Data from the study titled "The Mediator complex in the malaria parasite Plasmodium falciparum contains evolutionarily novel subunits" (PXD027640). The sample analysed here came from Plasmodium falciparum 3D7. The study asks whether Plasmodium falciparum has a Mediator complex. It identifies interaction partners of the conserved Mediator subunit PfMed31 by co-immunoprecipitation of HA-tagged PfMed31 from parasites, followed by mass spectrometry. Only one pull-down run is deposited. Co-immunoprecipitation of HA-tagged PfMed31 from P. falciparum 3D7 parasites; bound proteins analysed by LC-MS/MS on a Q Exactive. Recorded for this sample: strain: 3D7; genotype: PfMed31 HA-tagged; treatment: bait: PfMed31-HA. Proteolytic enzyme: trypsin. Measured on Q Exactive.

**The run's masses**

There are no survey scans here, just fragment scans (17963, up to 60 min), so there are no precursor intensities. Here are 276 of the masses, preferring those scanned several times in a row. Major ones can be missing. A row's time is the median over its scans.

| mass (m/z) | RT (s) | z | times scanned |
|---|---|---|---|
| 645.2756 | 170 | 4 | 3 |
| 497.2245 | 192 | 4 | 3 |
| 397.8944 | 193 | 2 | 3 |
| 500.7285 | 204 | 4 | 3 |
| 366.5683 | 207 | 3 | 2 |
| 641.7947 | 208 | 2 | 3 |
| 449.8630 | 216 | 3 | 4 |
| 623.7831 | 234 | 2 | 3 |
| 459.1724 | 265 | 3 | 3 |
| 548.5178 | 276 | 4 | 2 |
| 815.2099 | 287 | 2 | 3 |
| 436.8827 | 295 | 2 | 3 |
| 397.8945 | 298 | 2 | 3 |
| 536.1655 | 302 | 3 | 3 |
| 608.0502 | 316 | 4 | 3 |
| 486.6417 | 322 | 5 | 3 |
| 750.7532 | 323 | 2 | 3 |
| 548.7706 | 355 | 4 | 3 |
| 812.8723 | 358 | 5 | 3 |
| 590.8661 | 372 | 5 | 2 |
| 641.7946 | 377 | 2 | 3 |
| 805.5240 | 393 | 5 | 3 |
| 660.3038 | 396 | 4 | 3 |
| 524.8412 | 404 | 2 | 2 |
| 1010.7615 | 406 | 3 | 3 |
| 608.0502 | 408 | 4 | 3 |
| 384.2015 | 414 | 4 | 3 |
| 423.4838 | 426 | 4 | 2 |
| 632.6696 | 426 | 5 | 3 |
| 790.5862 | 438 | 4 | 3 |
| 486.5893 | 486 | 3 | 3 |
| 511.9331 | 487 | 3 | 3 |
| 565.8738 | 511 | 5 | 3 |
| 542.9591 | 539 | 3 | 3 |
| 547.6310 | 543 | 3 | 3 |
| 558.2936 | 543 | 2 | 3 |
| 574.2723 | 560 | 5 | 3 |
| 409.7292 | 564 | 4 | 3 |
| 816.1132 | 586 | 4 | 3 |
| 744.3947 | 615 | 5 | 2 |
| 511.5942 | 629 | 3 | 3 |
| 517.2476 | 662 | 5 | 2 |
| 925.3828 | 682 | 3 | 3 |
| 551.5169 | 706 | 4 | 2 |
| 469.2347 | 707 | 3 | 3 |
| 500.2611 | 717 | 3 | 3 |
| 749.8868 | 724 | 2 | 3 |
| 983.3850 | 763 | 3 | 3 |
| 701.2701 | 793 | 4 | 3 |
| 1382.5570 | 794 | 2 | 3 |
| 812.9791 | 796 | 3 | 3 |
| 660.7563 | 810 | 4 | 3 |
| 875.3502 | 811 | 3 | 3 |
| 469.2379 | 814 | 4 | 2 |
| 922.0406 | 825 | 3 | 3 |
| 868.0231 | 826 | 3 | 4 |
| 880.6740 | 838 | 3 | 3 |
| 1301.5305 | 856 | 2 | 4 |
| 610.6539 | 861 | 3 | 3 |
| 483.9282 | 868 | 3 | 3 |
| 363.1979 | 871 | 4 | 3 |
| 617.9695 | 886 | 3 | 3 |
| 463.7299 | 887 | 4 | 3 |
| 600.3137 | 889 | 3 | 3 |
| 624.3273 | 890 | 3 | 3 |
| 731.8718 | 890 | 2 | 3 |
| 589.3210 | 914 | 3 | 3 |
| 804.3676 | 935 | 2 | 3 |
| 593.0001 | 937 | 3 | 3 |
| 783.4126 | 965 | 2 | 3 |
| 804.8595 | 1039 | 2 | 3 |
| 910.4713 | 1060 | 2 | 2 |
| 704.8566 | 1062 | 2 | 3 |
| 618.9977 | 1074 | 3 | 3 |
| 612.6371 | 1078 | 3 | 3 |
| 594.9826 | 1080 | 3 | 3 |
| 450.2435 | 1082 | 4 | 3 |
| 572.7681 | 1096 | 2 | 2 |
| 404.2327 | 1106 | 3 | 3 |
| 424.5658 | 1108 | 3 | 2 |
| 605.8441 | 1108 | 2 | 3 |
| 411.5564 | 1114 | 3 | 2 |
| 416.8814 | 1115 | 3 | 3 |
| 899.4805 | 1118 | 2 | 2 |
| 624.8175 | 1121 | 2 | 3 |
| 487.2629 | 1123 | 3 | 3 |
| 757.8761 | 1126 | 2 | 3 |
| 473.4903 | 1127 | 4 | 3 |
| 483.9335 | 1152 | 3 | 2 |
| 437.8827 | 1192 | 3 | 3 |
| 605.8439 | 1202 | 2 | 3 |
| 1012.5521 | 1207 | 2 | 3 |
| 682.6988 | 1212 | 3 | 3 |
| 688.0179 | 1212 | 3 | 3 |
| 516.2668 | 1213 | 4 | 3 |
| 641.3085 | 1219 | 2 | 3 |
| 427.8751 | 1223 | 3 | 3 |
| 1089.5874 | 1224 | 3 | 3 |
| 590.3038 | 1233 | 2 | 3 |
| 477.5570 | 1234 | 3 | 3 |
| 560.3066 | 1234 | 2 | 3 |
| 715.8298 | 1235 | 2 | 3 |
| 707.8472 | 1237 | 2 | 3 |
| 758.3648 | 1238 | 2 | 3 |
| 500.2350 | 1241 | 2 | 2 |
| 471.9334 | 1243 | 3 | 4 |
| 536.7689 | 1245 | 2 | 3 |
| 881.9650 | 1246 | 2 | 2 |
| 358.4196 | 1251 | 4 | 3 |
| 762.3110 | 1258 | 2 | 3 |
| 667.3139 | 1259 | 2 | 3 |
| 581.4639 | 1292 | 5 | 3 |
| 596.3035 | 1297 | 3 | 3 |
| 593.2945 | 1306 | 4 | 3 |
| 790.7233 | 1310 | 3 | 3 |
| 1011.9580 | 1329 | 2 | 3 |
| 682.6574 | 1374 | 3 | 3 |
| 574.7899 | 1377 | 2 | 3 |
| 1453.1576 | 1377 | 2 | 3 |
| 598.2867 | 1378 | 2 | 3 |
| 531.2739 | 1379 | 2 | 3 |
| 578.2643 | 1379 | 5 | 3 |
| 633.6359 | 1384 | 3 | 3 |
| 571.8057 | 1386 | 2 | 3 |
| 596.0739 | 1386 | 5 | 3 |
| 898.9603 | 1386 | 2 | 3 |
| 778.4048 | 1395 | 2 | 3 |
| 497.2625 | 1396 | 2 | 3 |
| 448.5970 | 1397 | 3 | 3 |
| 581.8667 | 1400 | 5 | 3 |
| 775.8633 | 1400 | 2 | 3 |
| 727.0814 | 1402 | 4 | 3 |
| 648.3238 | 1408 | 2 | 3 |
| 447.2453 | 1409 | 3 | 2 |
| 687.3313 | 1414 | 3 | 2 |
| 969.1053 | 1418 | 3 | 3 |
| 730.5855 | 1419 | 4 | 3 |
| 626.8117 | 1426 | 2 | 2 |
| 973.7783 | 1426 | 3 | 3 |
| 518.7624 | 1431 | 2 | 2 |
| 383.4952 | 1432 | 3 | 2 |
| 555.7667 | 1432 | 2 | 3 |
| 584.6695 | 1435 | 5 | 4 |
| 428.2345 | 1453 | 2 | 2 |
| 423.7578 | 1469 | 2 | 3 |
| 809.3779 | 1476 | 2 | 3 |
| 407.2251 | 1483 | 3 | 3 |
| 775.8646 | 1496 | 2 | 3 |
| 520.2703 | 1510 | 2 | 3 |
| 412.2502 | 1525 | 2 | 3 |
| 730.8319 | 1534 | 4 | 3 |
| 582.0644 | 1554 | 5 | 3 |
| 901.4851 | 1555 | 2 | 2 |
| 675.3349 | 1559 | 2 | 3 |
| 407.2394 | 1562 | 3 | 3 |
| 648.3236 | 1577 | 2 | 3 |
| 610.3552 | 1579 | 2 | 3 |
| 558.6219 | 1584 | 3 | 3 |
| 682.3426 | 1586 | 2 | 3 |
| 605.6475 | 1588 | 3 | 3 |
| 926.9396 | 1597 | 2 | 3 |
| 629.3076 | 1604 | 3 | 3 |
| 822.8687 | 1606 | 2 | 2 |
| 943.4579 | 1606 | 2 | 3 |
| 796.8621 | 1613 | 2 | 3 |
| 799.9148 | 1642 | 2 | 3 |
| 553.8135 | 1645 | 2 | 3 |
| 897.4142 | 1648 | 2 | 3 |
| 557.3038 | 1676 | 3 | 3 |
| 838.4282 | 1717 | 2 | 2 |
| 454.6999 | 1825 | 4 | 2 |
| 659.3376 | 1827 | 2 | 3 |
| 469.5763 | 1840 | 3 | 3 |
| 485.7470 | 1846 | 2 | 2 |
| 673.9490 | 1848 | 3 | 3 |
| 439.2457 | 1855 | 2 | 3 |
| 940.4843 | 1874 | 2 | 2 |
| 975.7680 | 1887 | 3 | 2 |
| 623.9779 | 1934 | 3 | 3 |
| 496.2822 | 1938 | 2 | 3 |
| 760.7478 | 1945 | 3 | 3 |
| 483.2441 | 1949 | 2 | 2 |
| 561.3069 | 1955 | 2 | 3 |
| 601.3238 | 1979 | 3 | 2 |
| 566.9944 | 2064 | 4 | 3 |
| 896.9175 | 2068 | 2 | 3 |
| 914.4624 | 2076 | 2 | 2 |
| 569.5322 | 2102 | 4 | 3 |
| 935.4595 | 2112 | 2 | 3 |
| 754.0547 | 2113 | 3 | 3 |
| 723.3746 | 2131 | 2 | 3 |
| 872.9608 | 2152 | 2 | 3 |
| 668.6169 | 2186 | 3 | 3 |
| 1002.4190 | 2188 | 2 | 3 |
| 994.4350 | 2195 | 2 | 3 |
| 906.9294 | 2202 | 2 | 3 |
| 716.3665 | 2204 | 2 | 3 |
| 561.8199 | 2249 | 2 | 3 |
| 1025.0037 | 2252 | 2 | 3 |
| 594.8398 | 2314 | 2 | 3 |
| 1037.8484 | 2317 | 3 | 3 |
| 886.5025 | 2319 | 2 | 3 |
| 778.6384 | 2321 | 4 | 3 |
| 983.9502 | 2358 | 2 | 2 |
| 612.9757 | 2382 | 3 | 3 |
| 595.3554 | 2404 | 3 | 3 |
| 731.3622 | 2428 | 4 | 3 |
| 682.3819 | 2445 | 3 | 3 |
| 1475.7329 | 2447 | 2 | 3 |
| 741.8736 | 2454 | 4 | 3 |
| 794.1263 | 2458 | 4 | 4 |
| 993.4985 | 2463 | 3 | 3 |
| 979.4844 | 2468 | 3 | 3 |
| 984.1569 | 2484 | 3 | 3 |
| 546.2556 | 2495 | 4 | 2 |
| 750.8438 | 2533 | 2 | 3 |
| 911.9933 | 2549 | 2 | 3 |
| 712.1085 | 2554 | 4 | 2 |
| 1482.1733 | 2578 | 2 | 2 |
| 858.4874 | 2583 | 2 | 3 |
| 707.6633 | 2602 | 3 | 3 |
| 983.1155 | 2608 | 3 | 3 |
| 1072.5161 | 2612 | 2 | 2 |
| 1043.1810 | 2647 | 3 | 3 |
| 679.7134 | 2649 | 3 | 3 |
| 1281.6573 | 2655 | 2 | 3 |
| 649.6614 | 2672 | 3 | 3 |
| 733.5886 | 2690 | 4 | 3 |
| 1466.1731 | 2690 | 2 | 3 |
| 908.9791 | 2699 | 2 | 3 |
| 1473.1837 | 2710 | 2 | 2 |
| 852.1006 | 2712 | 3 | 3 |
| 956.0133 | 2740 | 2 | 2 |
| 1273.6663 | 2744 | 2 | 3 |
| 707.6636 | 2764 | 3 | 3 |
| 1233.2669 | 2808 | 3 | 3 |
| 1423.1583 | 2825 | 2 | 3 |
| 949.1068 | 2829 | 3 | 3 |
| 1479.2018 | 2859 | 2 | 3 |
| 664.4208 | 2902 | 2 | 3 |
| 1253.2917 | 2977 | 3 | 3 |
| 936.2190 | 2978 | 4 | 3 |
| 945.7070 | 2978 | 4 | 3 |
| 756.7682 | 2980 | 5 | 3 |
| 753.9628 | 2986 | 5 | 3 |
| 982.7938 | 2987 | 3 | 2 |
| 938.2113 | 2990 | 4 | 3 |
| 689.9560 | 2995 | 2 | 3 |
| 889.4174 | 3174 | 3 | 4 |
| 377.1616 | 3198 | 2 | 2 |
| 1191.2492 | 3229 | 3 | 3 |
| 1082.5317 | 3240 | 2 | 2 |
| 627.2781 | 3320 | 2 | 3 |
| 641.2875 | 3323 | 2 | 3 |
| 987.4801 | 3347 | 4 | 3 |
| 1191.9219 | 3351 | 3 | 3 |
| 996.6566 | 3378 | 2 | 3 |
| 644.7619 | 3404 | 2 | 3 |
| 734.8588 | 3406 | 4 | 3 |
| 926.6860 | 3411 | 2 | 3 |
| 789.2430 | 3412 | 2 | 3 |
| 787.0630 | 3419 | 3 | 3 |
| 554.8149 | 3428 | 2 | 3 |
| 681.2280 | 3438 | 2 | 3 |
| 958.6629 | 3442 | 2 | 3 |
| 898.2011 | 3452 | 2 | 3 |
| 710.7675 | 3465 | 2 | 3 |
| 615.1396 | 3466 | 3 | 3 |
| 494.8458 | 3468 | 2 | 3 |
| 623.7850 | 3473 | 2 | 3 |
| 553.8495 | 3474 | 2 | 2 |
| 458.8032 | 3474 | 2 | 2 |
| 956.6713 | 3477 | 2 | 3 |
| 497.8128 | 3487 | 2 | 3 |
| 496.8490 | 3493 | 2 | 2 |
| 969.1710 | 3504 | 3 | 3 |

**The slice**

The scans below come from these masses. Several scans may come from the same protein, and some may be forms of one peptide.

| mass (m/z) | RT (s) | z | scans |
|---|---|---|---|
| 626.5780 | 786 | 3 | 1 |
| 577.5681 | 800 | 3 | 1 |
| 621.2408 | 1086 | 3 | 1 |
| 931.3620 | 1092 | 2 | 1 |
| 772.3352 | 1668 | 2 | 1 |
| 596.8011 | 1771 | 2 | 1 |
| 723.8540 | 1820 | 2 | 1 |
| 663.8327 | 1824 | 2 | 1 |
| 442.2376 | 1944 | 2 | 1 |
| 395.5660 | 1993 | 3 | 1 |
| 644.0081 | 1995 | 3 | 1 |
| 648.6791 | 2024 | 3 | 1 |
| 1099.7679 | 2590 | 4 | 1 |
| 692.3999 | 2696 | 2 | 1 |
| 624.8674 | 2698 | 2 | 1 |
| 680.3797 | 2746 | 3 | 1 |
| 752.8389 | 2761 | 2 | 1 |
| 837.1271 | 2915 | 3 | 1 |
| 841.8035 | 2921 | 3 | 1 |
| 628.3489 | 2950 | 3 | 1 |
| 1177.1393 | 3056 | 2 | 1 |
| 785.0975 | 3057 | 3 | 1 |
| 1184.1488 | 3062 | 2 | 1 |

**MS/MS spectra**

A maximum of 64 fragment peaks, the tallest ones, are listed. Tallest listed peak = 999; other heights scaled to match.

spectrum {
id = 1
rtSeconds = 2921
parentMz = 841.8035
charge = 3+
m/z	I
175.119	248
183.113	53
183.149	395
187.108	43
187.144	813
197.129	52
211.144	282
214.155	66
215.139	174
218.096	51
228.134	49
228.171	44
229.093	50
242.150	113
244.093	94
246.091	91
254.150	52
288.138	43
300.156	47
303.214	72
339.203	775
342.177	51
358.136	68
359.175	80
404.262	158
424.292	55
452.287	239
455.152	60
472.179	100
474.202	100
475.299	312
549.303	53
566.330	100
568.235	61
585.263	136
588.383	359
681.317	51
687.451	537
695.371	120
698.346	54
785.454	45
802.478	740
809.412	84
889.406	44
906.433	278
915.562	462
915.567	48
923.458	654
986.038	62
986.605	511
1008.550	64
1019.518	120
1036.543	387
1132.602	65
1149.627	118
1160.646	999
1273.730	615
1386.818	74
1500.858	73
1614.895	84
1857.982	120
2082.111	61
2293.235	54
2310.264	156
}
Best match: TIPLQINENNILC(pam)AIDVLATKR
Certainty: 90%
Fragment annotation: [(175.119, "y1"), (183.149, "int IP-CO"), (187.144, "a2"), (197.129, "b2-H2O"), (211.144, "int IP"), (214.155, "int LQ-CO"), (215.139, "b2"), (218.096, "int C(pam)A-CO"), (228.134, "int IN"), (229.093, "int NN"), (242.150, "int LQ"), (244.093, "int NE"), (246.091, "int C(pam)A"), (288.138, "int LC(pam)"), (300.156, "int AID"), (303.214, "y2"), (339.203, "int PLQ"), (342.177, "int NNI"), (358.136, "int NEN"), (359.175, "int LC(pam)A"), (404.262, "y3"), (452.287, "int IPLQ"), (472.179, "int NENN"), (474.202, "int C(pam)AID"), (475.299, "y4"), (566.330, "int PLQIN"), (588.383, "y5"), (687.451, "y6"), (695.371, "int PLQINE"), (785.454, "y7-NH3"), (802.478, "y7"), (915.562, "y8"), (986.038, "y17++"), (986.605, "y9"), (1160.646, "y10"), (1273.730, "y11"), (1386.818, "y12"), (1500.858, "y13"), (1614.895, "y14"), (1857.982, "y16"), (2082.111, "y18-NH3")]

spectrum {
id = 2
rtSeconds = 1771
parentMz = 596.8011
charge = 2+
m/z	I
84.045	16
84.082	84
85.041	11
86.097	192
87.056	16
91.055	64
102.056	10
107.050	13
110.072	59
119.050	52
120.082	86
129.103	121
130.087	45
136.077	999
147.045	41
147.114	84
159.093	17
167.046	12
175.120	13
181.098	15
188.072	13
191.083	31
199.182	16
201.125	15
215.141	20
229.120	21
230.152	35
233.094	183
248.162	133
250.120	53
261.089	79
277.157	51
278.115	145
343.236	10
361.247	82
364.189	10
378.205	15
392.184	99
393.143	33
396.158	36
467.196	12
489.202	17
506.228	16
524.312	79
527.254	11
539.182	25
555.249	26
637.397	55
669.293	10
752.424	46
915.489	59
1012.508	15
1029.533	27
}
Best match: YNYDIYLTK
Certainty: 90%
Fragment annotation: [(84.082, "Imm-K-NH3"), (86.097, "Imm-L/I"), (87.056, "Imm-N"), (129.103, "y1-H2O"), (130.087, "y1-NH3"), (136.077, "Imm-Y"), (147.114, "y1"), (201.125, "int DI-CO"), (215.141, "int LT"), (229.120, "int DI"), (230.152, "y2-H2O"), (248.162, "y2"), (250.120, "a2"), (261.089, "b2-NH3"), (277.157, "int IY"), (278.115, "b2"), (343.236, "y3-H2O"), (361.247, "y3"), (378.205, "int YLT"), (392.184, "int YDI"), (393.143, "int NYD"), (506.228, "int NYDI"), (524.312, "y4"), (539.182, "b4-NH3"), (555.249, "int YDIY"), (637.397, "y5"), (669.293, "b5"), (752.424, "y6"), (915.489, "y7"), (1012.508, "y8-NH3"), (1029.533, "y8")]

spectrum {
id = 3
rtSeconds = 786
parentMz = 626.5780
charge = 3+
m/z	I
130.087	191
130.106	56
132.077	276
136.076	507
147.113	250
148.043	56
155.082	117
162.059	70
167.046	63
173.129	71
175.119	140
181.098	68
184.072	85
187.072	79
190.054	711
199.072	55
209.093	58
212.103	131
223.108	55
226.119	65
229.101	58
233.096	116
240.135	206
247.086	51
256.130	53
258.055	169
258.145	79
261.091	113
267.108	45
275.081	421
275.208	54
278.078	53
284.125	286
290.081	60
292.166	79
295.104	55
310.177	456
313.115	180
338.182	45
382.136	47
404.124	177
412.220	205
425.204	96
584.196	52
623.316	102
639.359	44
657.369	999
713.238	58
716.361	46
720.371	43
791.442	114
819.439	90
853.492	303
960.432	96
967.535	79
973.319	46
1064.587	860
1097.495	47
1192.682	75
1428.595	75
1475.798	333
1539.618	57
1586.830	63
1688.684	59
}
Best match: (ac)-M(ox)MESDEHDEYKDYK
Certainty: 95%
Fragment annotation: [(130.087, "y1-NH3"), (136.076, "Imm-Y"), (147.113, "y1"), (162.059, "a1"), (190.054, "b1"), (292.166, "y2-H2O"), (310.177, "y2"), (382.136, "int DEH"), (425.204, "y3"), (716.361, "y5"), (960.432, "y7"), (1097.495, "y8"), (1428.595, "y11"), (1539.618, "y12-H2O"), (1688.684, "y13")]

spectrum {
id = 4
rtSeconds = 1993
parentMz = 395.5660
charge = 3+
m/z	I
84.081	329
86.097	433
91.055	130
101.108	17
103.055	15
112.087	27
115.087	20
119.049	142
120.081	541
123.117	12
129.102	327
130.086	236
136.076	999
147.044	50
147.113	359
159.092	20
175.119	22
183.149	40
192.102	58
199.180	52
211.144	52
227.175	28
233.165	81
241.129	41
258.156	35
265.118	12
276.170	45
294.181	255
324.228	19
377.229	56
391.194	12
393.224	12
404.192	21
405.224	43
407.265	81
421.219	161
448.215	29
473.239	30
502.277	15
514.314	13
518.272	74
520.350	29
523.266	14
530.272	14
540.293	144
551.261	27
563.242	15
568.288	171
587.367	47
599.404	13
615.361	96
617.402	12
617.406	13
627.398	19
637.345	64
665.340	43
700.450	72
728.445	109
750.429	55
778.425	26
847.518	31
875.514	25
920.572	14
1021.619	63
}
Best match: YTRFPLLFK
Certainty: 99%
Fragment annotation: [(84.081, "Imm-K-NH3"), (86.097, "Imm-L/I"), (101.108, "Imm-K"), (112.087, "Imm-R-NH3"), (120.081, "Imm-F"), (129.102, "y1-H2O"), (130.086, "y1-NH3"), (136.076, "Imm-Y"), (147.113, "y1"), (183.149, "int PL-CO"), (199.180, "int LL-CO"), (211.144, "int PL"), (227.175, "int LL"), (258.156, "int TR"), (265.118, "b2"), (276.170, "y2-H2O"), (294.181, "y2"), (324.228, "int PLL"), (393.224, "a3"), (404.192, "b3-NH3"), (405.224, "int TRF"), (407.265, "y3"), (421.219, "b3"), (502.277, "int TRFP"), (514.314, "int RFPL"), (520.350, "y4"), (540.293, "a4"), (551.261, "b4-NH3"), (568.288, "b4"), (617.402, "y5"), (637.345, "a5"), (665.340, "b5"), (750.429, "a6"), (778.425, "b6"), (920.572, "y7"), (1021.619, "y8")]

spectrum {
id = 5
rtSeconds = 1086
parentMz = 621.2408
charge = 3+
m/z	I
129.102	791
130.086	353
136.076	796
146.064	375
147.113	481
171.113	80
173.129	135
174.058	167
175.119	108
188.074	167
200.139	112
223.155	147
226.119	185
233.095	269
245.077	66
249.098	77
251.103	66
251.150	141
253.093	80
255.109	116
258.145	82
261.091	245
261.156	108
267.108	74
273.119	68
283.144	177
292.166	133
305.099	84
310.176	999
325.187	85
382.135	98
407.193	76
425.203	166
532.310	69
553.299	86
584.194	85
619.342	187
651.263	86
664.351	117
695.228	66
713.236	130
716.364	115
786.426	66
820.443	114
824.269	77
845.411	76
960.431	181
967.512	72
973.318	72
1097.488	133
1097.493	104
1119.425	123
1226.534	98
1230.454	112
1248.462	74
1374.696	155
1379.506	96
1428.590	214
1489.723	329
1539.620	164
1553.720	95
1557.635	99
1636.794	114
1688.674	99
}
Against scan 3, this peptide measures about 16.01 Da lighter. Shared peaks include that scan's y1, y2, y3, y5, y7, y8, y11 and y13.
Best match: (ac)-MMESDEHDEYKDYK
Certainty: 90%
Fragment annotation: [(129.102, "y1-H2O"), (130.086, "y1-NH3"), (136.076, "Imm-Y"), (146.064, "a1"), (147.113, "y1"), (174.058, "b1"), (233.095, "int ME-CO"), (245.077, "int DE"), (249.098, "int EH-H2O"), (253.093, "int HD"), (261.091, "int ME"), (267.108, "int EH"), (292.166, "y2-H2O"), (305.099, "b2"), (310.176, "y2"), (382.135, "int DEH"), (407.193, "y3-H2O"), (425.203, "y3"), (553.299, "y4"), (716.364, "y5"), (845.411, "y6"), (960.431, "y7"), (1097.488, "y8"), (1226.534, "y9"), (1428.590, "y11"), (1539.620, "y12-H2O"), (1557.635, "y12"), (1688.674, "y13")]

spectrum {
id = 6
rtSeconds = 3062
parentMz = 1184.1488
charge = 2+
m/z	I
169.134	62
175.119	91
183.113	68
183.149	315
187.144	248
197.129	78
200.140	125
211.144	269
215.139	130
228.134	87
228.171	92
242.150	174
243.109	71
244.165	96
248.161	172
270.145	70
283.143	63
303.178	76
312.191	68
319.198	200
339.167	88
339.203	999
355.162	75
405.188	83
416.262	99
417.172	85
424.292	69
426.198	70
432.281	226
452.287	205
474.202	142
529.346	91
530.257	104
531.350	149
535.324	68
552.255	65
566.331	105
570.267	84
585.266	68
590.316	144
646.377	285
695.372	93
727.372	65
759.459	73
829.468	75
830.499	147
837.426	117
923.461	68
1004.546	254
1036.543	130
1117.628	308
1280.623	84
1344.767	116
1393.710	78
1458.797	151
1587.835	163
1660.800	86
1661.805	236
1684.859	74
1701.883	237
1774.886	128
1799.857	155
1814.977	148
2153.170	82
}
Relative to scan 1, this peptide measures about 156.11 Da lighter. Shared peaks include that scan's b2. Moved by the same mass: scan 1's y3 to 248.161 (y2 here), y4 to 319.198 (y3 here), y5 to 432.281 (y4 here), y6 to 531.350 (y5 here), y7 to 646.377 (y6 here).
Best match: TIPLQINENNILC(pam)AIDVLATK
Certainty: 90%
Fragment annotation: [(187.144, "a2"), (197.129, "b2-H2O"), (215.139, "b2"), (248.161, "y2"), (312.191, "b3"), (319.198, "y3"), (339.203, "int PLQ"), (432.281, "y4"), (452.287, "int IPLQ"), (474.202, "int C(pam)AID"), (531.350, "y5"), (535.324, "b5-H2O"), (566.331, "int PLQIN"), (646.377, "y6"), (695.372, "int PLQINE"), (759.459, "y7"), (830.499, "y8"), (1004.546, "y9"), (1117.628, "y10"), (1344.767, "y12"), (1458.797, "y13"), (1587.835, "y14"), (1684.859, "y15-NH3"), (1701.883, "y15"), (1814.977, "y16"), (2153.170, "y19")]

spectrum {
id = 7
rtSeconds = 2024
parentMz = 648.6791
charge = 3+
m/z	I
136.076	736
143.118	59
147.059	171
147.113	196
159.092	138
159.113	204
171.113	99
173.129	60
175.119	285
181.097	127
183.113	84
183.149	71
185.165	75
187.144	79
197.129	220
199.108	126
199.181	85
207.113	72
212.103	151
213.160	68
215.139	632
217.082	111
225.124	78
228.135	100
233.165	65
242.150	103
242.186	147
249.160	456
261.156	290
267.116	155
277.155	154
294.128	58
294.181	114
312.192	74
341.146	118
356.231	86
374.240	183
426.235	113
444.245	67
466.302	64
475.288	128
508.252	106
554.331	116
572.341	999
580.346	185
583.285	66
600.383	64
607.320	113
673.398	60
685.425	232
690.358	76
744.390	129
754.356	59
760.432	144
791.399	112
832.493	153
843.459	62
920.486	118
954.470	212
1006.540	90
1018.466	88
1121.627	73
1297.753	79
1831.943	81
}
Best match: EILKNPNEC(pam)FLPTLNK
Certainty: 90%
Fragment annotation: [(147.113, "y1"), (215.139, "a2"), (225.124, "b2-H2O"), (261.156, "y2"), (294.181, "int LPT-H2O"), (312.192, "int LPT"), (341.146, "int PNE"), (356.231, "y3-H2O"), (374.240, "y3"), (426.235, "int PTLN"), (466.302, "b4-H2O"), (475.288, "y4"), (554.331, "y5-H2O"), (572.341, "y5"), (580.346, "b5-H2O"), (685.425, "y6"), (832.493, "y7"), (920.486, "b8-H2O"), (1006.540, "y8")]

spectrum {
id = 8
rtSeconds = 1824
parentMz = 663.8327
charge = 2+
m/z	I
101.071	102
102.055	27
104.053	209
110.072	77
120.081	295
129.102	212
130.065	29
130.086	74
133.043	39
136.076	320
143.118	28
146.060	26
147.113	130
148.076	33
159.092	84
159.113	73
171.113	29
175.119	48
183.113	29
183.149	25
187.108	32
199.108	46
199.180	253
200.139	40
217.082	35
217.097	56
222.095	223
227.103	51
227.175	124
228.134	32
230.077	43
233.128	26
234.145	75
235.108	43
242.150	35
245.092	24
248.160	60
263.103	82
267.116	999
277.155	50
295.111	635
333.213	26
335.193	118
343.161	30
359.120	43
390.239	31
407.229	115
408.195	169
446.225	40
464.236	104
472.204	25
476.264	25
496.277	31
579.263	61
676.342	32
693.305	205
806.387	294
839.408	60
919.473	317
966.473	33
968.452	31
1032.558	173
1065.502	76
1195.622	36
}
Best match: MYILLNDESTK
Certainty: 99%
Fragment annotation: [(102.055, "Imm-E"), (104.053, "Imm-M"), (129.102, "y1-H2O"), (130.086, "y1-NH3"), (136.076, "Imm-Y"), (147.113, "y1"), (199.180, "int IL-CO"), (200.139, "int LN-CO"), (217.082, "int ES"), (227.175, "int IL"), (228.134, "int LN"), (230.077, "int ND"), (248.160, "y2"), (267.116, "a2"), (277.155, "int YI"), (295.111, "b2"), (335.193, "y3"), (343.161, "int LND"), (359.120, "int NDE"), (390.239, "int YIL"), (408.195, "b3"), (446.225, "y4-H2O"), (464.236, "y4"), (472.204, "int LNDE"), (579.263, "y5"), (693.305, "y6"), (806.387, "y7"), (919.473, "y8"), (1032.558, "y9"), (1195.622, "y10")]

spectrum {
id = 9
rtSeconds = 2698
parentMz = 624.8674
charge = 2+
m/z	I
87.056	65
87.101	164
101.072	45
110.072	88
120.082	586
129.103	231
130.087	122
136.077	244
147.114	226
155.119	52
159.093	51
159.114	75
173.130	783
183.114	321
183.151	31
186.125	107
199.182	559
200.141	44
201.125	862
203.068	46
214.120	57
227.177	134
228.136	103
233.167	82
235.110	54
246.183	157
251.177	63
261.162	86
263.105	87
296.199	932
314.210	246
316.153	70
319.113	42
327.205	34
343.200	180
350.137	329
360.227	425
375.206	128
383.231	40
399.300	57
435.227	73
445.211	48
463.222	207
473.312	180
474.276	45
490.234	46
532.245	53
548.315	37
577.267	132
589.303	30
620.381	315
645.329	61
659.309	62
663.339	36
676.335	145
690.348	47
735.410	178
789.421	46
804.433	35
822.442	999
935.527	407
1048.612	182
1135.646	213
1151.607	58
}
Best match: ISLISDFLNVK
Certainty: 90%
Fragment annotation: [(87.056, "Imm-N"), (120.082, "Imm-F"), (129.103, "y1-H2O"), (130.087, "y1-NH3"), (147.114, "y1"), (173.130, "a2"), (183.114, "b2-H2O"), (186.125, "int NV-CO"), (199.182, "int LI-CO"), (200.141, "int LN-CO"), (201.125, "b2"), (203.068, "int SD"), (214.120, "int NV"), (227.177, "int LI"), (228.136, "int LN"), (233.167, "int FL-CO"), (235.110, "int DF-CO"), (246.183, "y2"), (261.162, "int FL"), (263.105, "int DF"), (296.199, "b3-H2O"), (314.210, "b3"), (316.153, "int ISD"), (327.205, "int LNV"), (343.200, "y3-NH3"), (350.137, "int SDF"), (360.227, "y3"), (375.206, "int FLN"), (463.222, "int ISDF"), (473.312, "y4"), (474.276, "int FLNV"), (490.234, "int DFLN"), (620.381, "y5"), (735.410, "y6"), (804.433, "y7-H2O"), (822.442, "y7"), (935.527, "y8"), (1048.612, "y9"), (1135.646, "y10")]

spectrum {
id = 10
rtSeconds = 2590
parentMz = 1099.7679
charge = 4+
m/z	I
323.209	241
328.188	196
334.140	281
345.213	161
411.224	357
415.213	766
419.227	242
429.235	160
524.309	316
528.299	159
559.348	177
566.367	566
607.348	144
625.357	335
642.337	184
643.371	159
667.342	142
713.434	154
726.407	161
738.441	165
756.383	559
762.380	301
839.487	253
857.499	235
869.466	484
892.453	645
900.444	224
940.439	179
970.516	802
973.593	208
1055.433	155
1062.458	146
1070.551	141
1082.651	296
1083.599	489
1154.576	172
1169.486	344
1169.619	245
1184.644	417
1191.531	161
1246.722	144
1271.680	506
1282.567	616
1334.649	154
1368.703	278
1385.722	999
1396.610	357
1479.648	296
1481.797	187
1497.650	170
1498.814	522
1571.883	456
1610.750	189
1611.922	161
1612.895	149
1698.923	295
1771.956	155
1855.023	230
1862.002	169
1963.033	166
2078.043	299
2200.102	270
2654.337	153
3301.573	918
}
Best match: TSTQNEEQHNINTINEN(deam)GNMYTYSLINSTLTLNNIHMK
Certainty: 55%
Runners-up: TSTQNEEQHNINTINENGNMYTYSLINSTLTLNNIHMK via the M+1 peak, probability 15%; TSTQNEEQHNINTINENGN(deam)MYTYSLINSTLTLNNIHMK, probability 10%; TSTQNEEQHNINTIN(deam)ENGNMYTYSLINSTLTLNNIHMK, probability 5%
Fragment annotation, assuming the first: [(415.213, "y3"), (528.299, "y4"), (642.337, "y5"), (756.383, "y6"), (869.466, "y7"), (970.516, "y8"), (1055.433, "b9"), (1083.599, "y9"), (1169.486, "b10"), (1184.644, "y10"), (1271.680, "y11"), (1282.567, "b11"), (1368.703, "y12-NH3"), (1385.722, "y12"), (1396.610, "b12"), (1479.648, "b13-H2O"), (1497.650, "b13"), (1498.814, "y13"), (1610.750, "b14"), (1698.923, "y15"), (1862.002, "y16"), (1963.033, "y17")]

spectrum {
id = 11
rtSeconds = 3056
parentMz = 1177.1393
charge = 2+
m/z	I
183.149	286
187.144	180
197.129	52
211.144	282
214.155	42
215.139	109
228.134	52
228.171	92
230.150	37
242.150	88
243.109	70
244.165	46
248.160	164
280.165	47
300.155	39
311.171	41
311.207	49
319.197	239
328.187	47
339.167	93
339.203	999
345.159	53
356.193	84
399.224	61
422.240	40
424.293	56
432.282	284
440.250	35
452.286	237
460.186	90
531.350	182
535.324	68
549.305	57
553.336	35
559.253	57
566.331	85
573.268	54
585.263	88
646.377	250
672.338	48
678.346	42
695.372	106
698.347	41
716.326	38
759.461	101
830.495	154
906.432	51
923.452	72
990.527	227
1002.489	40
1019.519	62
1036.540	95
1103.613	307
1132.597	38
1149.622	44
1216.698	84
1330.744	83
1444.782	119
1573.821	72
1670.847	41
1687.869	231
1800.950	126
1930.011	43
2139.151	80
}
Against scan 6, the neutral mass is about 14.02 Da lighter. Recurring here: that scan's b2, y2, y3, y4, y5, y6, y7 and y8. Shifted by that mass: that scan's y9 to 990.527, y10 to 1103.613, y12 to 1330.744, y13 to 1444.782, y14 to 1573.821.
Best match: TIPLQINENNILC(cam)AIDVLATK
Certainty: 95%
Fragment annotation: [(183.149, "int IP-CO"), (187.144, "a2"), (197.129, "b2-H2O"), (211.144, "int IP"), (214.155, "int LQ-CO"), (215.139, "b2"), (228.134, "int IN"), (230.150, "y2-H2O"), (242.150, "int LQ"), (248.160, "y2"), (300.155, "int AID"), (319.197, "y3"), (328.187, "int IDV"), (339.203, "int PLQ"), (345.159, "int LC(cam)A"), (356.193, "int QIN"), (399.224, "int AIDV"), (432.282, "y4"), (452.286, "int IPLQ"), (460.186, "int C(cam)AID"), (531.350, "y5"), (535.324, "b5-H2O"), (553.336, "b5"), (566.331, "int PLQIN"), (646.377, "y6"), (695.372, "int PLQINE"), (759.461, "y7"), (830.495, "y8"), (990.527, "y9"), (1103.613, "y10"), (1216.698, "y11"), (1330.744, "y12"), (1444.782, "y13"), (1573.821, "y14"), (1670.847, "y15-NH3"), (1687.869, "y15"), (1800.950, "y16"), (2139.151, "y19")]

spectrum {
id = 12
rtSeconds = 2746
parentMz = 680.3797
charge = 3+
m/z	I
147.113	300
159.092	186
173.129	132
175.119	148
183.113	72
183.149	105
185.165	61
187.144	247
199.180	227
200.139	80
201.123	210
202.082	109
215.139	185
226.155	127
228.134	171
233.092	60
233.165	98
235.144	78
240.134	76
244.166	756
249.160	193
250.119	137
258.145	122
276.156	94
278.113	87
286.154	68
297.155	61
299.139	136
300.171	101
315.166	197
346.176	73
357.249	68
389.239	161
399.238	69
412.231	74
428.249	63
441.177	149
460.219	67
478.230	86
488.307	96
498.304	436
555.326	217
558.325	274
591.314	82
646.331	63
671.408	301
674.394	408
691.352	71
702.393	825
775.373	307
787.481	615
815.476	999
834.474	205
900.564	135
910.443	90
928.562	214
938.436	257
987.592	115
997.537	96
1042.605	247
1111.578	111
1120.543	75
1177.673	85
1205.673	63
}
Best match: RIIDGFLINYYISNIPK
Certainty: 99%
Fragment annotation: [(147.113, "y1"), (173.129, "int IS-CO"), (183.113, "int IS-H2O"), (200.139, "int IN-CO"), (201.123, "int IS"), (202.082, "int SN"), (226.155, "y2-H2O"), (228.134, "int IN"), (244.166, "y2"), (250.119, "int NY-CO"), (278.113, "int NY"), (297.155, "int ISN-H2O"), (315.166, "int ISN"), (357.249, "y3"), (399.238, "b7-H2O++"), (428.249, "int ISNI"), (441.177, "int NYY"), (478.230, "int YISN"), (498.304, "b4"), (555.326, "b5"), (558.325, "y5"), (671.408, "y6"), (674.394, "a6"), (702.393, "b6"), (787.481, "a7"), (815.476, "b7"), (834.474, "y7"), (900.564, "a8"), (928.562, "b8"), (997.537, "y8"), (1042.605, "b9"), (1111.578, "y9"), (1177.673, "a10"), (1205.673, "b10")]

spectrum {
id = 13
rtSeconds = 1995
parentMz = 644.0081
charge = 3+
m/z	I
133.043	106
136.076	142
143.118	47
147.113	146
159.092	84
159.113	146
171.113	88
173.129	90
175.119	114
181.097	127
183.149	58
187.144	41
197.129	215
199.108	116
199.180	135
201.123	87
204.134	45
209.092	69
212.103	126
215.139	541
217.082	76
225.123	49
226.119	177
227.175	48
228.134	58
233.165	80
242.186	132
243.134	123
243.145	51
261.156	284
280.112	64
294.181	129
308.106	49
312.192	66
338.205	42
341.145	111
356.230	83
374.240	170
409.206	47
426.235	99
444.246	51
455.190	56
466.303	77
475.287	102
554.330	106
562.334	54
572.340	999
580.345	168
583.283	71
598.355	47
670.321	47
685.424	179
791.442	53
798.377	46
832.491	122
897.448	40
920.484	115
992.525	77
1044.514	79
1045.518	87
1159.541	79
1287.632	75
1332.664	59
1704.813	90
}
Against scan 7, this peptide measures about 14.01 Da lighter. Recurring here: scan 7's y1, y2, y3, y4, y5, y6 and y7. Shifted by that mass: that scan's y8 to 992.525.
Best match: EILKNPNEC(cam)FLPTLNK
Certainty: 99%
Fragment annotation: [(133.043, "Imm-C(cam)"), (147.113, "y1"), (171.113, "int PT-CO"), (181.097, "int PT-H2O"), (199.108, "int PT"), (199.180, "int IL-CO"), (212.103, "int NP"), (215.139, "a2"), (225.123, "b2-H2O"), (227.175, "int IL"), (228.134, "int LN"), (242.186, "int LK"), (243.134, "b2"), (243.145, "y2-H2O"), (261.156, "y2"), (280.112, "int C(cam)F-CO"), (294.181, "int LPT-H2O"), (308.106, "int C(cam)F"), (312.192, "int LPT"), (338.205, "b3-H2O"), (341.145, "int PNE"), (356.230, "y3-H2O"), (374.240, "y3"), (426.235, "int PTLN"), (455.190, "int NPNE"), (466.303, "b4-H2O"), (475.287, "y4"), (554.330, "y5-H2O"), (572.340, "y5"), (580.345, "b5-H2O"), (598.355, "b5"), (685.424, "y6"), (791.442, "b7-H2O"), (832.491, "y7"), (920.484, "b8-H2O"), (992.525, "y8"), (1332.664, "y11")]

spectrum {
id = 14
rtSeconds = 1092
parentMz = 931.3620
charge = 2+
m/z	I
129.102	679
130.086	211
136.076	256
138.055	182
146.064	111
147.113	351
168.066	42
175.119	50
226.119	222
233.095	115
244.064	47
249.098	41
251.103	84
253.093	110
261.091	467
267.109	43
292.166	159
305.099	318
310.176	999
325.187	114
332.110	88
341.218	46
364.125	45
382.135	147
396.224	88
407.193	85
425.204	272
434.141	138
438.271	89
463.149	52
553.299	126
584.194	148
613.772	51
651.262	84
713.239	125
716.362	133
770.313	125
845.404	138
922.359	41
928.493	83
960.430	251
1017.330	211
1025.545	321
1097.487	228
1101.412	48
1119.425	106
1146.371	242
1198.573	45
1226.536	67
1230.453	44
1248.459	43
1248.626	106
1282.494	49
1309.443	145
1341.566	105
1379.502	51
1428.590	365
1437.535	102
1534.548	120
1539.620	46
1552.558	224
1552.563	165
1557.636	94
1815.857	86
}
Same neutral mass as scan 5, at another charge and at about the same time. Recurring here: scan 5's y4, y5, y6, y7, y8, y9, y11 and y12.
Best match: (ac)-MMESDEHDEYKDYK
Certainty: 99%
Fragment annotation: [(129.102, "y1-H2O"), (130.086, "y1-NH3"), (136.076, "Imm-Y"), (146.064, "a1"), (147.113, "y1"), (233.095, "int ME-CO"), (249.098, "int EH-H2O"), (253.093, "int HD"), (261.091, "int ME"), (267.109, "int EH"), (292.166, "y2-H2O"), (305.099, "b2"), (310.176, "y2"), (332.110, "int ESD"), (364.125, "int DEH-H2O"), (382.135, "int DEH"), (407.193, "y3-H2O"), (425.204, "y3"), (434.141, "b3"), (463.149, "int MESD"), (553.299, "y4"), (613.772, "y9++"), (716.362, "y5"), (770.313, "y12-H2O++"), (845.404, "y6"), (922.359, "parent-H2O++"), (960.430, "y7"), (1017.330, "b8"), (1097.487, "y8"), (1146.371, "b9"), (1226.536, "y9"), (1309.443, "b10"), (1341.566, "y10"), (1428.590, "y11"), (1437.535, "b11"), (1534.548, "b12-H2O"), (1539.620, "y12-H2O"), (1552.558, "b12"), (1557.636, "y12")]

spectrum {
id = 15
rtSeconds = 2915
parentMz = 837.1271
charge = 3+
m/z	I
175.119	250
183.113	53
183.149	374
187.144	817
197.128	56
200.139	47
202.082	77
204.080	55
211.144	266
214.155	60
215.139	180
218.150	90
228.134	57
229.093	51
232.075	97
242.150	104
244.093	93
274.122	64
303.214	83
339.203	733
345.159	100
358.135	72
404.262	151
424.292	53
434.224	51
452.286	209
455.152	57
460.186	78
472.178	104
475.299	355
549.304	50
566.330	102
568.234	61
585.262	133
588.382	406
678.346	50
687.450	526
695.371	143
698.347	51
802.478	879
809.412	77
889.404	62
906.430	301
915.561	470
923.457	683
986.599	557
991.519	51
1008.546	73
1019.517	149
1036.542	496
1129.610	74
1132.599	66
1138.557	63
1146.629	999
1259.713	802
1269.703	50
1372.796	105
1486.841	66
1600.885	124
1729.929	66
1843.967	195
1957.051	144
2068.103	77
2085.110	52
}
Compared with scan 1, this peptide measures about 14.03 Da lighter. The peaks in common include scan 1's y2, y3, y4, y5, y6, y7, y8 and y9. Moved by the same mass: scan 1's y10 to 1146.629, y11 to 1259.713, y12 to 1372.796, y13 to 1486.841, y14 to 1600.885.
Best match: TIPLQINENNILC(cam)AIDVLATKR
Certainty: 99%
Fragment annotation: [(175.119, "y1"), (183.149, "int IP-CO"), (187.144, "a2"), (197.128, "b2-H2O"), (200.139, "int IN-CO"), (204.080, "int C(cam)A-CO"), (211.144, "int IP"), (214.155, "int LQ-CO"), (215.139, "b2"), (228.134, "int IN"), (229.093, "int NN"), (232.075, "int C(cam)A"), (242.150, "int LQ"), (244.093, "int NE"), (274.122, "int LC(cam)"), (303.214, "y2"), (339.203, "int PLQ"), (345.159, "int LC(cam)A"), (358.135, "int NEN"), (404.262, "y3"), (452.286, "int IPLQ"), (460.186, "int C(cam)AID"), (472.178, "int NENN"), (475.299, "y4"), (566.330, "int PLQIN"), (588.382, "y5"), (687.450, "y6"), (695.371, "int PLQINE"), (802.478, "y7"), (915.561, "y8"), (986.599, "y9"), (1129.610, "y10-NH3"), (1146.629, "y10"), (1259.713, "y11"), (1372.796, "y12"), (1486.841, "y13"), (1600.885, "y14"), (1729.929, "y15"), (1843.967, "y16"), (1957.051, "y17"), (2085.110, "y18")]

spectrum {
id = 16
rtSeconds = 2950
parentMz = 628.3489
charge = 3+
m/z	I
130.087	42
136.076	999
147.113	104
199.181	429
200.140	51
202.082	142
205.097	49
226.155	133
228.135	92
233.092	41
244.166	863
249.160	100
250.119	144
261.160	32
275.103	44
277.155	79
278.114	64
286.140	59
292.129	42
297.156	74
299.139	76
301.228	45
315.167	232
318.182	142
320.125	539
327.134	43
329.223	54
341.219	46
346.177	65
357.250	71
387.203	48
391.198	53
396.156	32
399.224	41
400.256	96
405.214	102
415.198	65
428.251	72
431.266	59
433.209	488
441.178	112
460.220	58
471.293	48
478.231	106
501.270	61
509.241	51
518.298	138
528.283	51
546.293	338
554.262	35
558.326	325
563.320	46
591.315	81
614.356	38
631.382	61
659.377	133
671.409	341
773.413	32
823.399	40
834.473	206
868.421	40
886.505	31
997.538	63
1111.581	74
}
Compared with scan 12, the neutral mass is about 156.09 Da lighter. Recurring here: scan 12's y1, y2, y3, y5, y6, y7, y8 and y9. Moved by the same mass: scan 12's b5 to 399.224 (b4 here), b6 to 546.293 (b5 here), b7 to 659.377 (b6 here), b9 to 886.505 (b8 here).
Best match: IIDGFLINYYISNIPK
Certainty: 99%
Fragment annotation: [(130.087, "y1-NH3"), (136.076, "Imm-Y"), (147.113, "y1"), (199.181, "a2"), (200.140, "int IN-CO"), (202.082, "int SN"), (205.097, "int GF"), (226.155, "y2-H2O"), (228.135, "int IN"), (244.166, "y2"), (249.160, "int YI-CO"), (250.119, "int NY-CO"), (261.160, "int FL"), (277.155, "int YI"), (278.114, "int NY"), (286.140, "int IDG"), (297.156, "int ISN-H2O"), (299.139, "int YY-CO"), (315.167, "int ISN"), (318.182, "int GFL"), (320.125, "int DGF"), (327.134, "int YY"), (341.219, "int LIN"), (357.250, "y3"), (391.198, "int INY"), (399.224, "b4"), (428.251, "int ISNI"), (431.266, "int GFLI"), (433.209, "int IDGF"), (441.178, "int NYY"), (471.293, "y4"), (478.231, "int YISN"), (518.298, "a5"), (528.283, "b5-H2O"), (546.293, "b5"), (554.262, "int INYY"), (558.326, "y5"), (631.382, "a6"), (659.377, "b6"), (671.409, "y6"), (834.473, "y7"), (886.505, "b8"), (997.538, "y8"), (1111.581, "y9")]

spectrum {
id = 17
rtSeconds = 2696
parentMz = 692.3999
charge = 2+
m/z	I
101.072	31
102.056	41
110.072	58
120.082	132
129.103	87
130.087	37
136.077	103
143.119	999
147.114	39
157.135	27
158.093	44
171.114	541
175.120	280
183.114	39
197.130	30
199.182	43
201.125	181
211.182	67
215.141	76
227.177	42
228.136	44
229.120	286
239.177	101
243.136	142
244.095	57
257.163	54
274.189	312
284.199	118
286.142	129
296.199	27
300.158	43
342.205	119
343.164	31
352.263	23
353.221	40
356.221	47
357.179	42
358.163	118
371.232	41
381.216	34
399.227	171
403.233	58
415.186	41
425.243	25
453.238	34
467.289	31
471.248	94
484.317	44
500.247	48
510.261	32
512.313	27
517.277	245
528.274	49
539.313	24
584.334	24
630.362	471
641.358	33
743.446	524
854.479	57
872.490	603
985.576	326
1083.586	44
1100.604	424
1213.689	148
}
Best match: GILDLEIINEVR
Certainty: 90%
Fragment annotation: [(102.056, "Imm-E"), (143.119, "a2"), (158.093, "y1-NH3"), (171.114, "b2"), (175.120, "y1"), (199.182, "int IL-CO"), (201.125, "int LD-CO"), (215.141, "int LE-CO"), (227.177, "int IL"), (228.136, "int IN"), (229.120, "int LD"), (243.136, "int LE"), (244.095, "int NE"), (257.163, "y2-NH3"), (274.189, "y2"), (284.199, "b3"), (342.205, "int ILD"), (343.164, "int NEV"), (356.221, "int LEI"), (357.179, "int INE"), (358.163, "int DLE"), (371.232, "a4"), (381.216, "b4-H2O"), (399.227, "b4"), (403.233, "y3"), (471.248, "int LDLE"), (484.317, "a5"), (500.247, "y4-NH3"), (512.313, "b5"), (517.277, "y4"), (630.362, "y5"), (641.358, "b6"), (743.446, "y6"), (854.479, "y7-H2O"), (872.490, "y7"), (985.576, "y8"), (1083.586, "y9-NH3"), (1100.604, "y9"), (1213.689, "y10")]

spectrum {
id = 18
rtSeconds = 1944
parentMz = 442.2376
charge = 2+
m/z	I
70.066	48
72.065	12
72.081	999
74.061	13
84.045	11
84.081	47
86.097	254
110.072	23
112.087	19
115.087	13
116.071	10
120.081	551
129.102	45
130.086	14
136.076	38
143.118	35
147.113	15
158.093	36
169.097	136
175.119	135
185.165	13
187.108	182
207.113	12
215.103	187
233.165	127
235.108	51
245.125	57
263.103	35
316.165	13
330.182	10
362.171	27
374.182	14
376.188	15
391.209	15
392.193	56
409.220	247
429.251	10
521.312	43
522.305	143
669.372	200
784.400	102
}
Best match: VDFIFSR
Certainty: 99%
Fragment annotation: [(72.081, "Imm-V"), (86.097, "Imm-L/I"), (112.087, "Imm-R-NH3"), (120.081, "Imm-F"), (158.093, "y1-NH3"), (175.119, "y1"), (187.108, "a2"), (207.113, "int FS-CO"), (215.103, "b2"), (235.108, "int FS"), (245.125, "y2-NH3"), (263.103, "int DF"), (362.171, "b3"), (376.188, "int DFI"), (391.209, "y3-H2O"), (392.193, "y3-NH3"), (409.220, "y3"), (522.305, "y4"), (669.372, "y5"), (784.400, "y6")]

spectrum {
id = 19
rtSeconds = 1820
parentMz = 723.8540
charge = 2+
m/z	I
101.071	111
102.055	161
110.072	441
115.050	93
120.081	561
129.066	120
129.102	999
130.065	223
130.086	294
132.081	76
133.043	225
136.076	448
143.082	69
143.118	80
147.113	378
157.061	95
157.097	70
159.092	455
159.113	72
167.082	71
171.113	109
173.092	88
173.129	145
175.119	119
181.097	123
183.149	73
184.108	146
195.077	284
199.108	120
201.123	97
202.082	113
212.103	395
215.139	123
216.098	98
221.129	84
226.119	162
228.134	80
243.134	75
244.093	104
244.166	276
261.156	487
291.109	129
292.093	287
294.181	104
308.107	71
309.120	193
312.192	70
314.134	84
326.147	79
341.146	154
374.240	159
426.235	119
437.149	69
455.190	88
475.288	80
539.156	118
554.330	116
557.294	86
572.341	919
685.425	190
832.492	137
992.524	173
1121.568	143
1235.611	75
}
Compared with scan 13, the neutral mass is about 483.31 Da lighter. The peaks in common include scan 13's y1, y2, y3, y4, y5, y6, y7 and y8.
Best match: NPNEC(cam)FLPTLNK
Certainty: 99%
Fragment annotation: [(102.055, "Imm-E"), (120.081, "Imm-F"), (129.102, "y1-H2O"), (130.086, "y1-NH3"), (133.043, "Imm-C(cam)"), (147.113, "y1"), (171.113, "int PT-CO"), (181.097, "int PT-H2O"), (184.108, "a2"), (195.077, "b2-NH3"), (199.108, "int PT"), (212.103, "b2"), (215.139, "int TL"), (216.098, "int NE-CO"), (228.134, "int LN"), (244.093, "int NE"), (261.156, "y2"), (294.181, "int LPT-H2O"), (308.107, "int C(cam)F"), (309.120, "b3-NH3"), (312.192, "int LPT"), (326.147, "b3"), (341.146, "int PNE"), (374.240, "y3"), (426.235, "int PTLN"), (437.149, "int EC(cam)F"), (455.190, "b4"), (475.288, "y4"), (554.330, "y5-H2O"), (572.341, "y5"), (685.425, "y6"), (832.492, "y7"), (992.524, "y8"), (1121.568, "y9"), (1235.611, "y10")]

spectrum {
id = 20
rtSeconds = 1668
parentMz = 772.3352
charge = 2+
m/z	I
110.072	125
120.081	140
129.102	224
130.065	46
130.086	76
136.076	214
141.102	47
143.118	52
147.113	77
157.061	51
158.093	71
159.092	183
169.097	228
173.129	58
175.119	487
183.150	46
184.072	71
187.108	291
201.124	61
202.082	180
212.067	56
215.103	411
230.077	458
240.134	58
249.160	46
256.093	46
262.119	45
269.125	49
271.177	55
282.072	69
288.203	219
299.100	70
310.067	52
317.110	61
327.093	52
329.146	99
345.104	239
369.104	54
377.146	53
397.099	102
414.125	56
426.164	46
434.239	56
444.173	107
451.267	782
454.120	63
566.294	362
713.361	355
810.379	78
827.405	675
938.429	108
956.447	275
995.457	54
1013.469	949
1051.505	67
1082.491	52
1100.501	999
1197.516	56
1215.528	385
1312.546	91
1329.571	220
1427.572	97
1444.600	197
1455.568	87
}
Best match: VDNDSGENFDYLR
Certainty: 99%
Fragment annotation: [(120.081, "Imm-F"), (136.076, "Imm-Y"), (158.093, "y1-NH3"), (175.119, "y1"), (187.108, "a2"), (202.082, "int DN-CO"), (215.103, "b2"), (230.077, "int DN"), (262.119, "int NF"), (271.177, "y2-NH3"), (288.203, "y2"), (299.100, "int NDS-H2O"), (317.110, "int NDS"), (329.146, "b3"), (345.104, "int DND"), (377.146, "int NFD"), (426.164, "b4-H2O"), (434.239, "y3-NH3"), (444.173, "b4"), (451.267, "y3"), (566.294, "y4"), (713.361, "y5"), (810.379, "y6-NH3"), (827.405, "y6"), (938.429, "y7-H2O"), (956.447, "y7"), (995.457, "y8-H2O"), (1013.469, "y8"), (1082.491, "y9-H2O"), (1100.501, "y9"), (1197.516, "y10-H2O"), (1215.528, "y10"), (1312.546, "y11-NH3"), (1329.571, "y11"), (1427.572, "y12-NH3"), (1444.600, "y12")]

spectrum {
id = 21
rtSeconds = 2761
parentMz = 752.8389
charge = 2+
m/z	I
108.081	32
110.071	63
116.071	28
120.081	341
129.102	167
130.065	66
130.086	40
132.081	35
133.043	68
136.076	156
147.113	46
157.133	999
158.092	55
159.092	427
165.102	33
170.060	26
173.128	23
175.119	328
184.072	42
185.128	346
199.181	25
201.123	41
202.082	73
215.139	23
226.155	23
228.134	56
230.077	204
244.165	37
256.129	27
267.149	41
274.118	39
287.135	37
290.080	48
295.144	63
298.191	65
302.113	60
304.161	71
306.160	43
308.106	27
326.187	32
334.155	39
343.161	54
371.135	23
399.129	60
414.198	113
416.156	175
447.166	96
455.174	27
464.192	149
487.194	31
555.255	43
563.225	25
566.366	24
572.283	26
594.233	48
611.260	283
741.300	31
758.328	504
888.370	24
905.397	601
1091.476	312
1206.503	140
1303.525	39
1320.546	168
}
Best match: AINDWFFFC(cam)ER
Certainty: 99%
Fragment annotation: [(120.081, "Imm-F"), (133.043, "Imm-C(cam)"), (157.133, "a2"), (158.092, "y1-NH3"), (159.092, "Imm-W"), (175.119, "y1"), (185.128, "b2"), (202.082, "int ND-CO"), (228.134, "int IN"), (230.077, "int ND"), (267.149, "int FF-CO"), (274.118, "int DW-CO"), (287.135, "y2-NH3"), (290.080, "int C(cam)E"), (295.144, "int FF"), (302.113, "int DW"), (304.161, "y2"), (306.160, "int WF-CO"), (308.106, "int FC(cam)"), (334.155, "int WF"), (343.161, "int IND"), (414.198, "b4"), (416.156, "int NDW"), (447.166, "y3-NH3"), (455.174, "int FFC(cam)"), (464.192, "y3"), (563.225, "int NDWF"), (594.233, "y4-NH3"), (611.260, "y4"), (741.300, "y5-NH3"), (758.328, "y5"), (888.370, "y6-NH3"), (905.397, "y6"), (1091.476, "y7"), (1206.503, "y8"), (1303.525, "y9-NH3"), (1320.546, "y9")]

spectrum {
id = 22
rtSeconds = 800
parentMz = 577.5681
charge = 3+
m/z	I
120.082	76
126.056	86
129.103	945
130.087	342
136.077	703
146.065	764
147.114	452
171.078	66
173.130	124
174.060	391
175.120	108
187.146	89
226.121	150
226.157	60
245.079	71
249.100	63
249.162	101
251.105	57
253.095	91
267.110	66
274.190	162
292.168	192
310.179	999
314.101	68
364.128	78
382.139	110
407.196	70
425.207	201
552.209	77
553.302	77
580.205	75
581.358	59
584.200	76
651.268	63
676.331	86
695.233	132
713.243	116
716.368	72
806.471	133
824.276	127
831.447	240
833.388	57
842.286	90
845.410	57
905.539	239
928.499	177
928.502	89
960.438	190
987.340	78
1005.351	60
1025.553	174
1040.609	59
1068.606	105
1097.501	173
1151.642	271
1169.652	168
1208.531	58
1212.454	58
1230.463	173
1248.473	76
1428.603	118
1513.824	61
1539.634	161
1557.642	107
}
Against scan 5, this peptide measures about 131.02 Da lighter. Shared peaks include scan 5's y3, y4, y5, y6, y7, y8, y11 and y12.
Best match: (ac)-MESDEHDEYKDYK
Certainty: 99%
Fragment annotation: [(129.103, "y1-H2O"), (130.087, "y1-NH3"), (136.077, "Imm-Y"), (146.065, "a1"), (147.114, "y1"), (174.060, "b1"), (245.079, "int DE"), (249.100, "int EH-H2O"), (253.095, "int HD"), (267.110, "int EH"), (292.168, "y2-H2O"), (310.179, "y2"), (364.128, "int DEH-H2O"), (382.139, "int DEH"), (407.196, "y3-H2O"), (425.207, "y3"), (553.302, "y4"), (716.368, "y5"), (845.410, "y6"), (960.438, "y7"), (1097.501, "y8"), (1208.531, "y9-H2O"), (1428.603, "y11"), (1539.634, "y12-H2O"), (1557.642, "y12")]

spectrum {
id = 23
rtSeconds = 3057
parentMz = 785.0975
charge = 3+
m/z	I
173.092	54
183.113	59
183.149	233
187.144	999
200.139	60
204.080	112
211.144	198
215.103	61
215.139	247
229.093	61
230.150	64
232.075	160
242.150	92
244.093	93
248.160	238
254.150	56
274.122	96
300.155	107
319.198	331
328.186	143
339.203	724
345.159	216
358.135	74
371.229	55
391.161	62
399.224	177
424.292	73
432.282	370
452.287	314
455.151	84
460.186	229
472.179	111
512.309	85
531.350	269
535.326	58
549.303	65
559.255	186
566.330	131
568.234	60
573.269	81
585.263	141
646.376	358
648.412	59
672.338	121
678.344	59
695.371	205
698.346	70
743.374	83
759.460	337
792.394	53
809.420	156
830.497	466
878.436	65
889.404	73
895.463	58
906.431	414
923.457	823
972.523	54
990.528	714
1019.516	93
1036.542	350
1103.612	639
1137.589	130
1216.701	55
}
Same neutral mass as scan 11, in a different charge state and at about the same time. Recurring here: scan 11's y4, y5, y6, y7, y8, y9, y10 and y11.
Best match: TIPLQINENNILC(cam)AIDVLATK
Certainty: 99%
Fragment annotation: [(173.092, "int AT"), (183.149, "int IP-CO"), (187.144, "a2"), (204.080, "int C(cam)A-CO"), (211.144, "int IP"), (215.103, "int DV"), (215.139, "b2"), (229.093, "int NN"), (230.150, "y2-H2O"), (232.075, "int C(cam)A"), (242.150, "int LQ"), (244.093, "int NE"), (248.160, "y2"), (274.122, "int LC(cam)"), (300.155, "int AID"), (319.198, "y3"), (328.186, "int IDV"), (339.203, "int PLQ"), (345.159, "int LC(cam)A"), (358.135, "int NEN"), (371.229, "y7-H2O++"), (399.224, "int AIDV"), (432.282, "y4"), (452.287, "int IPLQ"), (460.186, "int C(cam)AID"), (472.179, "int NENN"), (531.350, "y5"), (535.326, "b5-H2O"), (566.330, "int PLQIN"), (646.376, "y6"), (648.412, "b6-H2O"), (695.371, "int PLQINE"), (759.460, "y7"), (830.497, "y8"), (972.523, "y9-H2O"), (990.528, "y9"), (1103.612, "y10"), (1137.589, "b10"), (1216.701, "y11")]

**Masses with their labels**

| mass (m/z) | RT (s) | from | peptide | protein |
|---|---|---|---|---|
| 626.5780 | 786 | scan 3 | (ac)-M(ox)MESDEHDEYKDYK | cg2 |
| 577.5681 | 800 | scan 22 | (ac)-MESDEHDEYKDYK | cg2 |
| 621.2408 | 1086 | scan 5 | (ac)-MMESDEHDEYKDYK | cg2 |
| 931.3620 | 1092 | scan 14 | (ac)-MMESDEHDEYKDYK | cg2 |
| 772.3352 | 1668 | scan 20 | VDNDSGENFDYLR | cg2 |
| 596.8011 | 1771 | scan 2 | YNYDIYLTK | cg2 |
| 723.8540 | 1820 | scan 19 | NPNEC(cam)FLPTLNK | cg2 |
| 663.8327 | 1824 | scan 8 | MYILLNDESTK | a variant or close relative of cg2 |
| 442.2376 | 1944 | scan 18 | VDFIFSR | cg2 |
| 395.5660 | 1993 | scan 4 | YTRFPLLFK | cg2 |
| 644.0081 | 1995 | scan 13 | EILKNPNEC(cam)FLPTLNK | cg2 |
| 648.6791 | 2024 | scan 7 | EILKNPNEC(pam)FLPTLNK | cg2 |
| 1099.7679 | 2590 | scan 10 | TSTQNEEQHNINTINEN(deam)GNMYTYSLINSTLTLNNIHMK (uncertain) | a variant or close relative of cg2 |
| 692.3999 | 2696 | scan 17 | GILDLEIINEVR | cg2 |
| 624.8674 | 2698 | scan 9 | ISLISDFLNVK | cg2 |
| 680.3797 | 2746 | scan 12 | RIIDGFLINYYISNIPK | cg2 |
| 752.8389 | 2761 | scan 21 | AINDWFFFC(cam)ER | cg2 |
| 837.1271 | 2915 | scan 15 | TIPLQINENNILC(cam)AIDVLATKR | cg2 |
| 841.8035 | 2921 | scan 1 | TIPLQINENNILC(pam)AIDVLATKR | cg2 |
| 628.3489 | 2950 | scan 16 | IIDGFLINYYISNIPK | cg2 |
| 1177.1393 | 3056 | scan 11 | TIPLQINENNILC(cam)AIDVLATK | cg2 |
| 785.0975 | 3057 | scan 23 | TIPLQINENNILC(cam)AIDVLATK | cg2 |
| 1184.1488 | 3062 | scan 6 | TIPLQINENNILC(pam)AIDVLATK | cg2 |

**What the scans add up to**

- Scans 1, 2, 3, 4, 5, 6, 7, 8, 9, 10, 11, 12, 13, 14, 15, 16, 17, 18, 19, 20, 21, 22 and 23: 17 peptides of Mediator of RNA polymerase II transcription subunit 14 (cg2, O15801) or of its close relatives.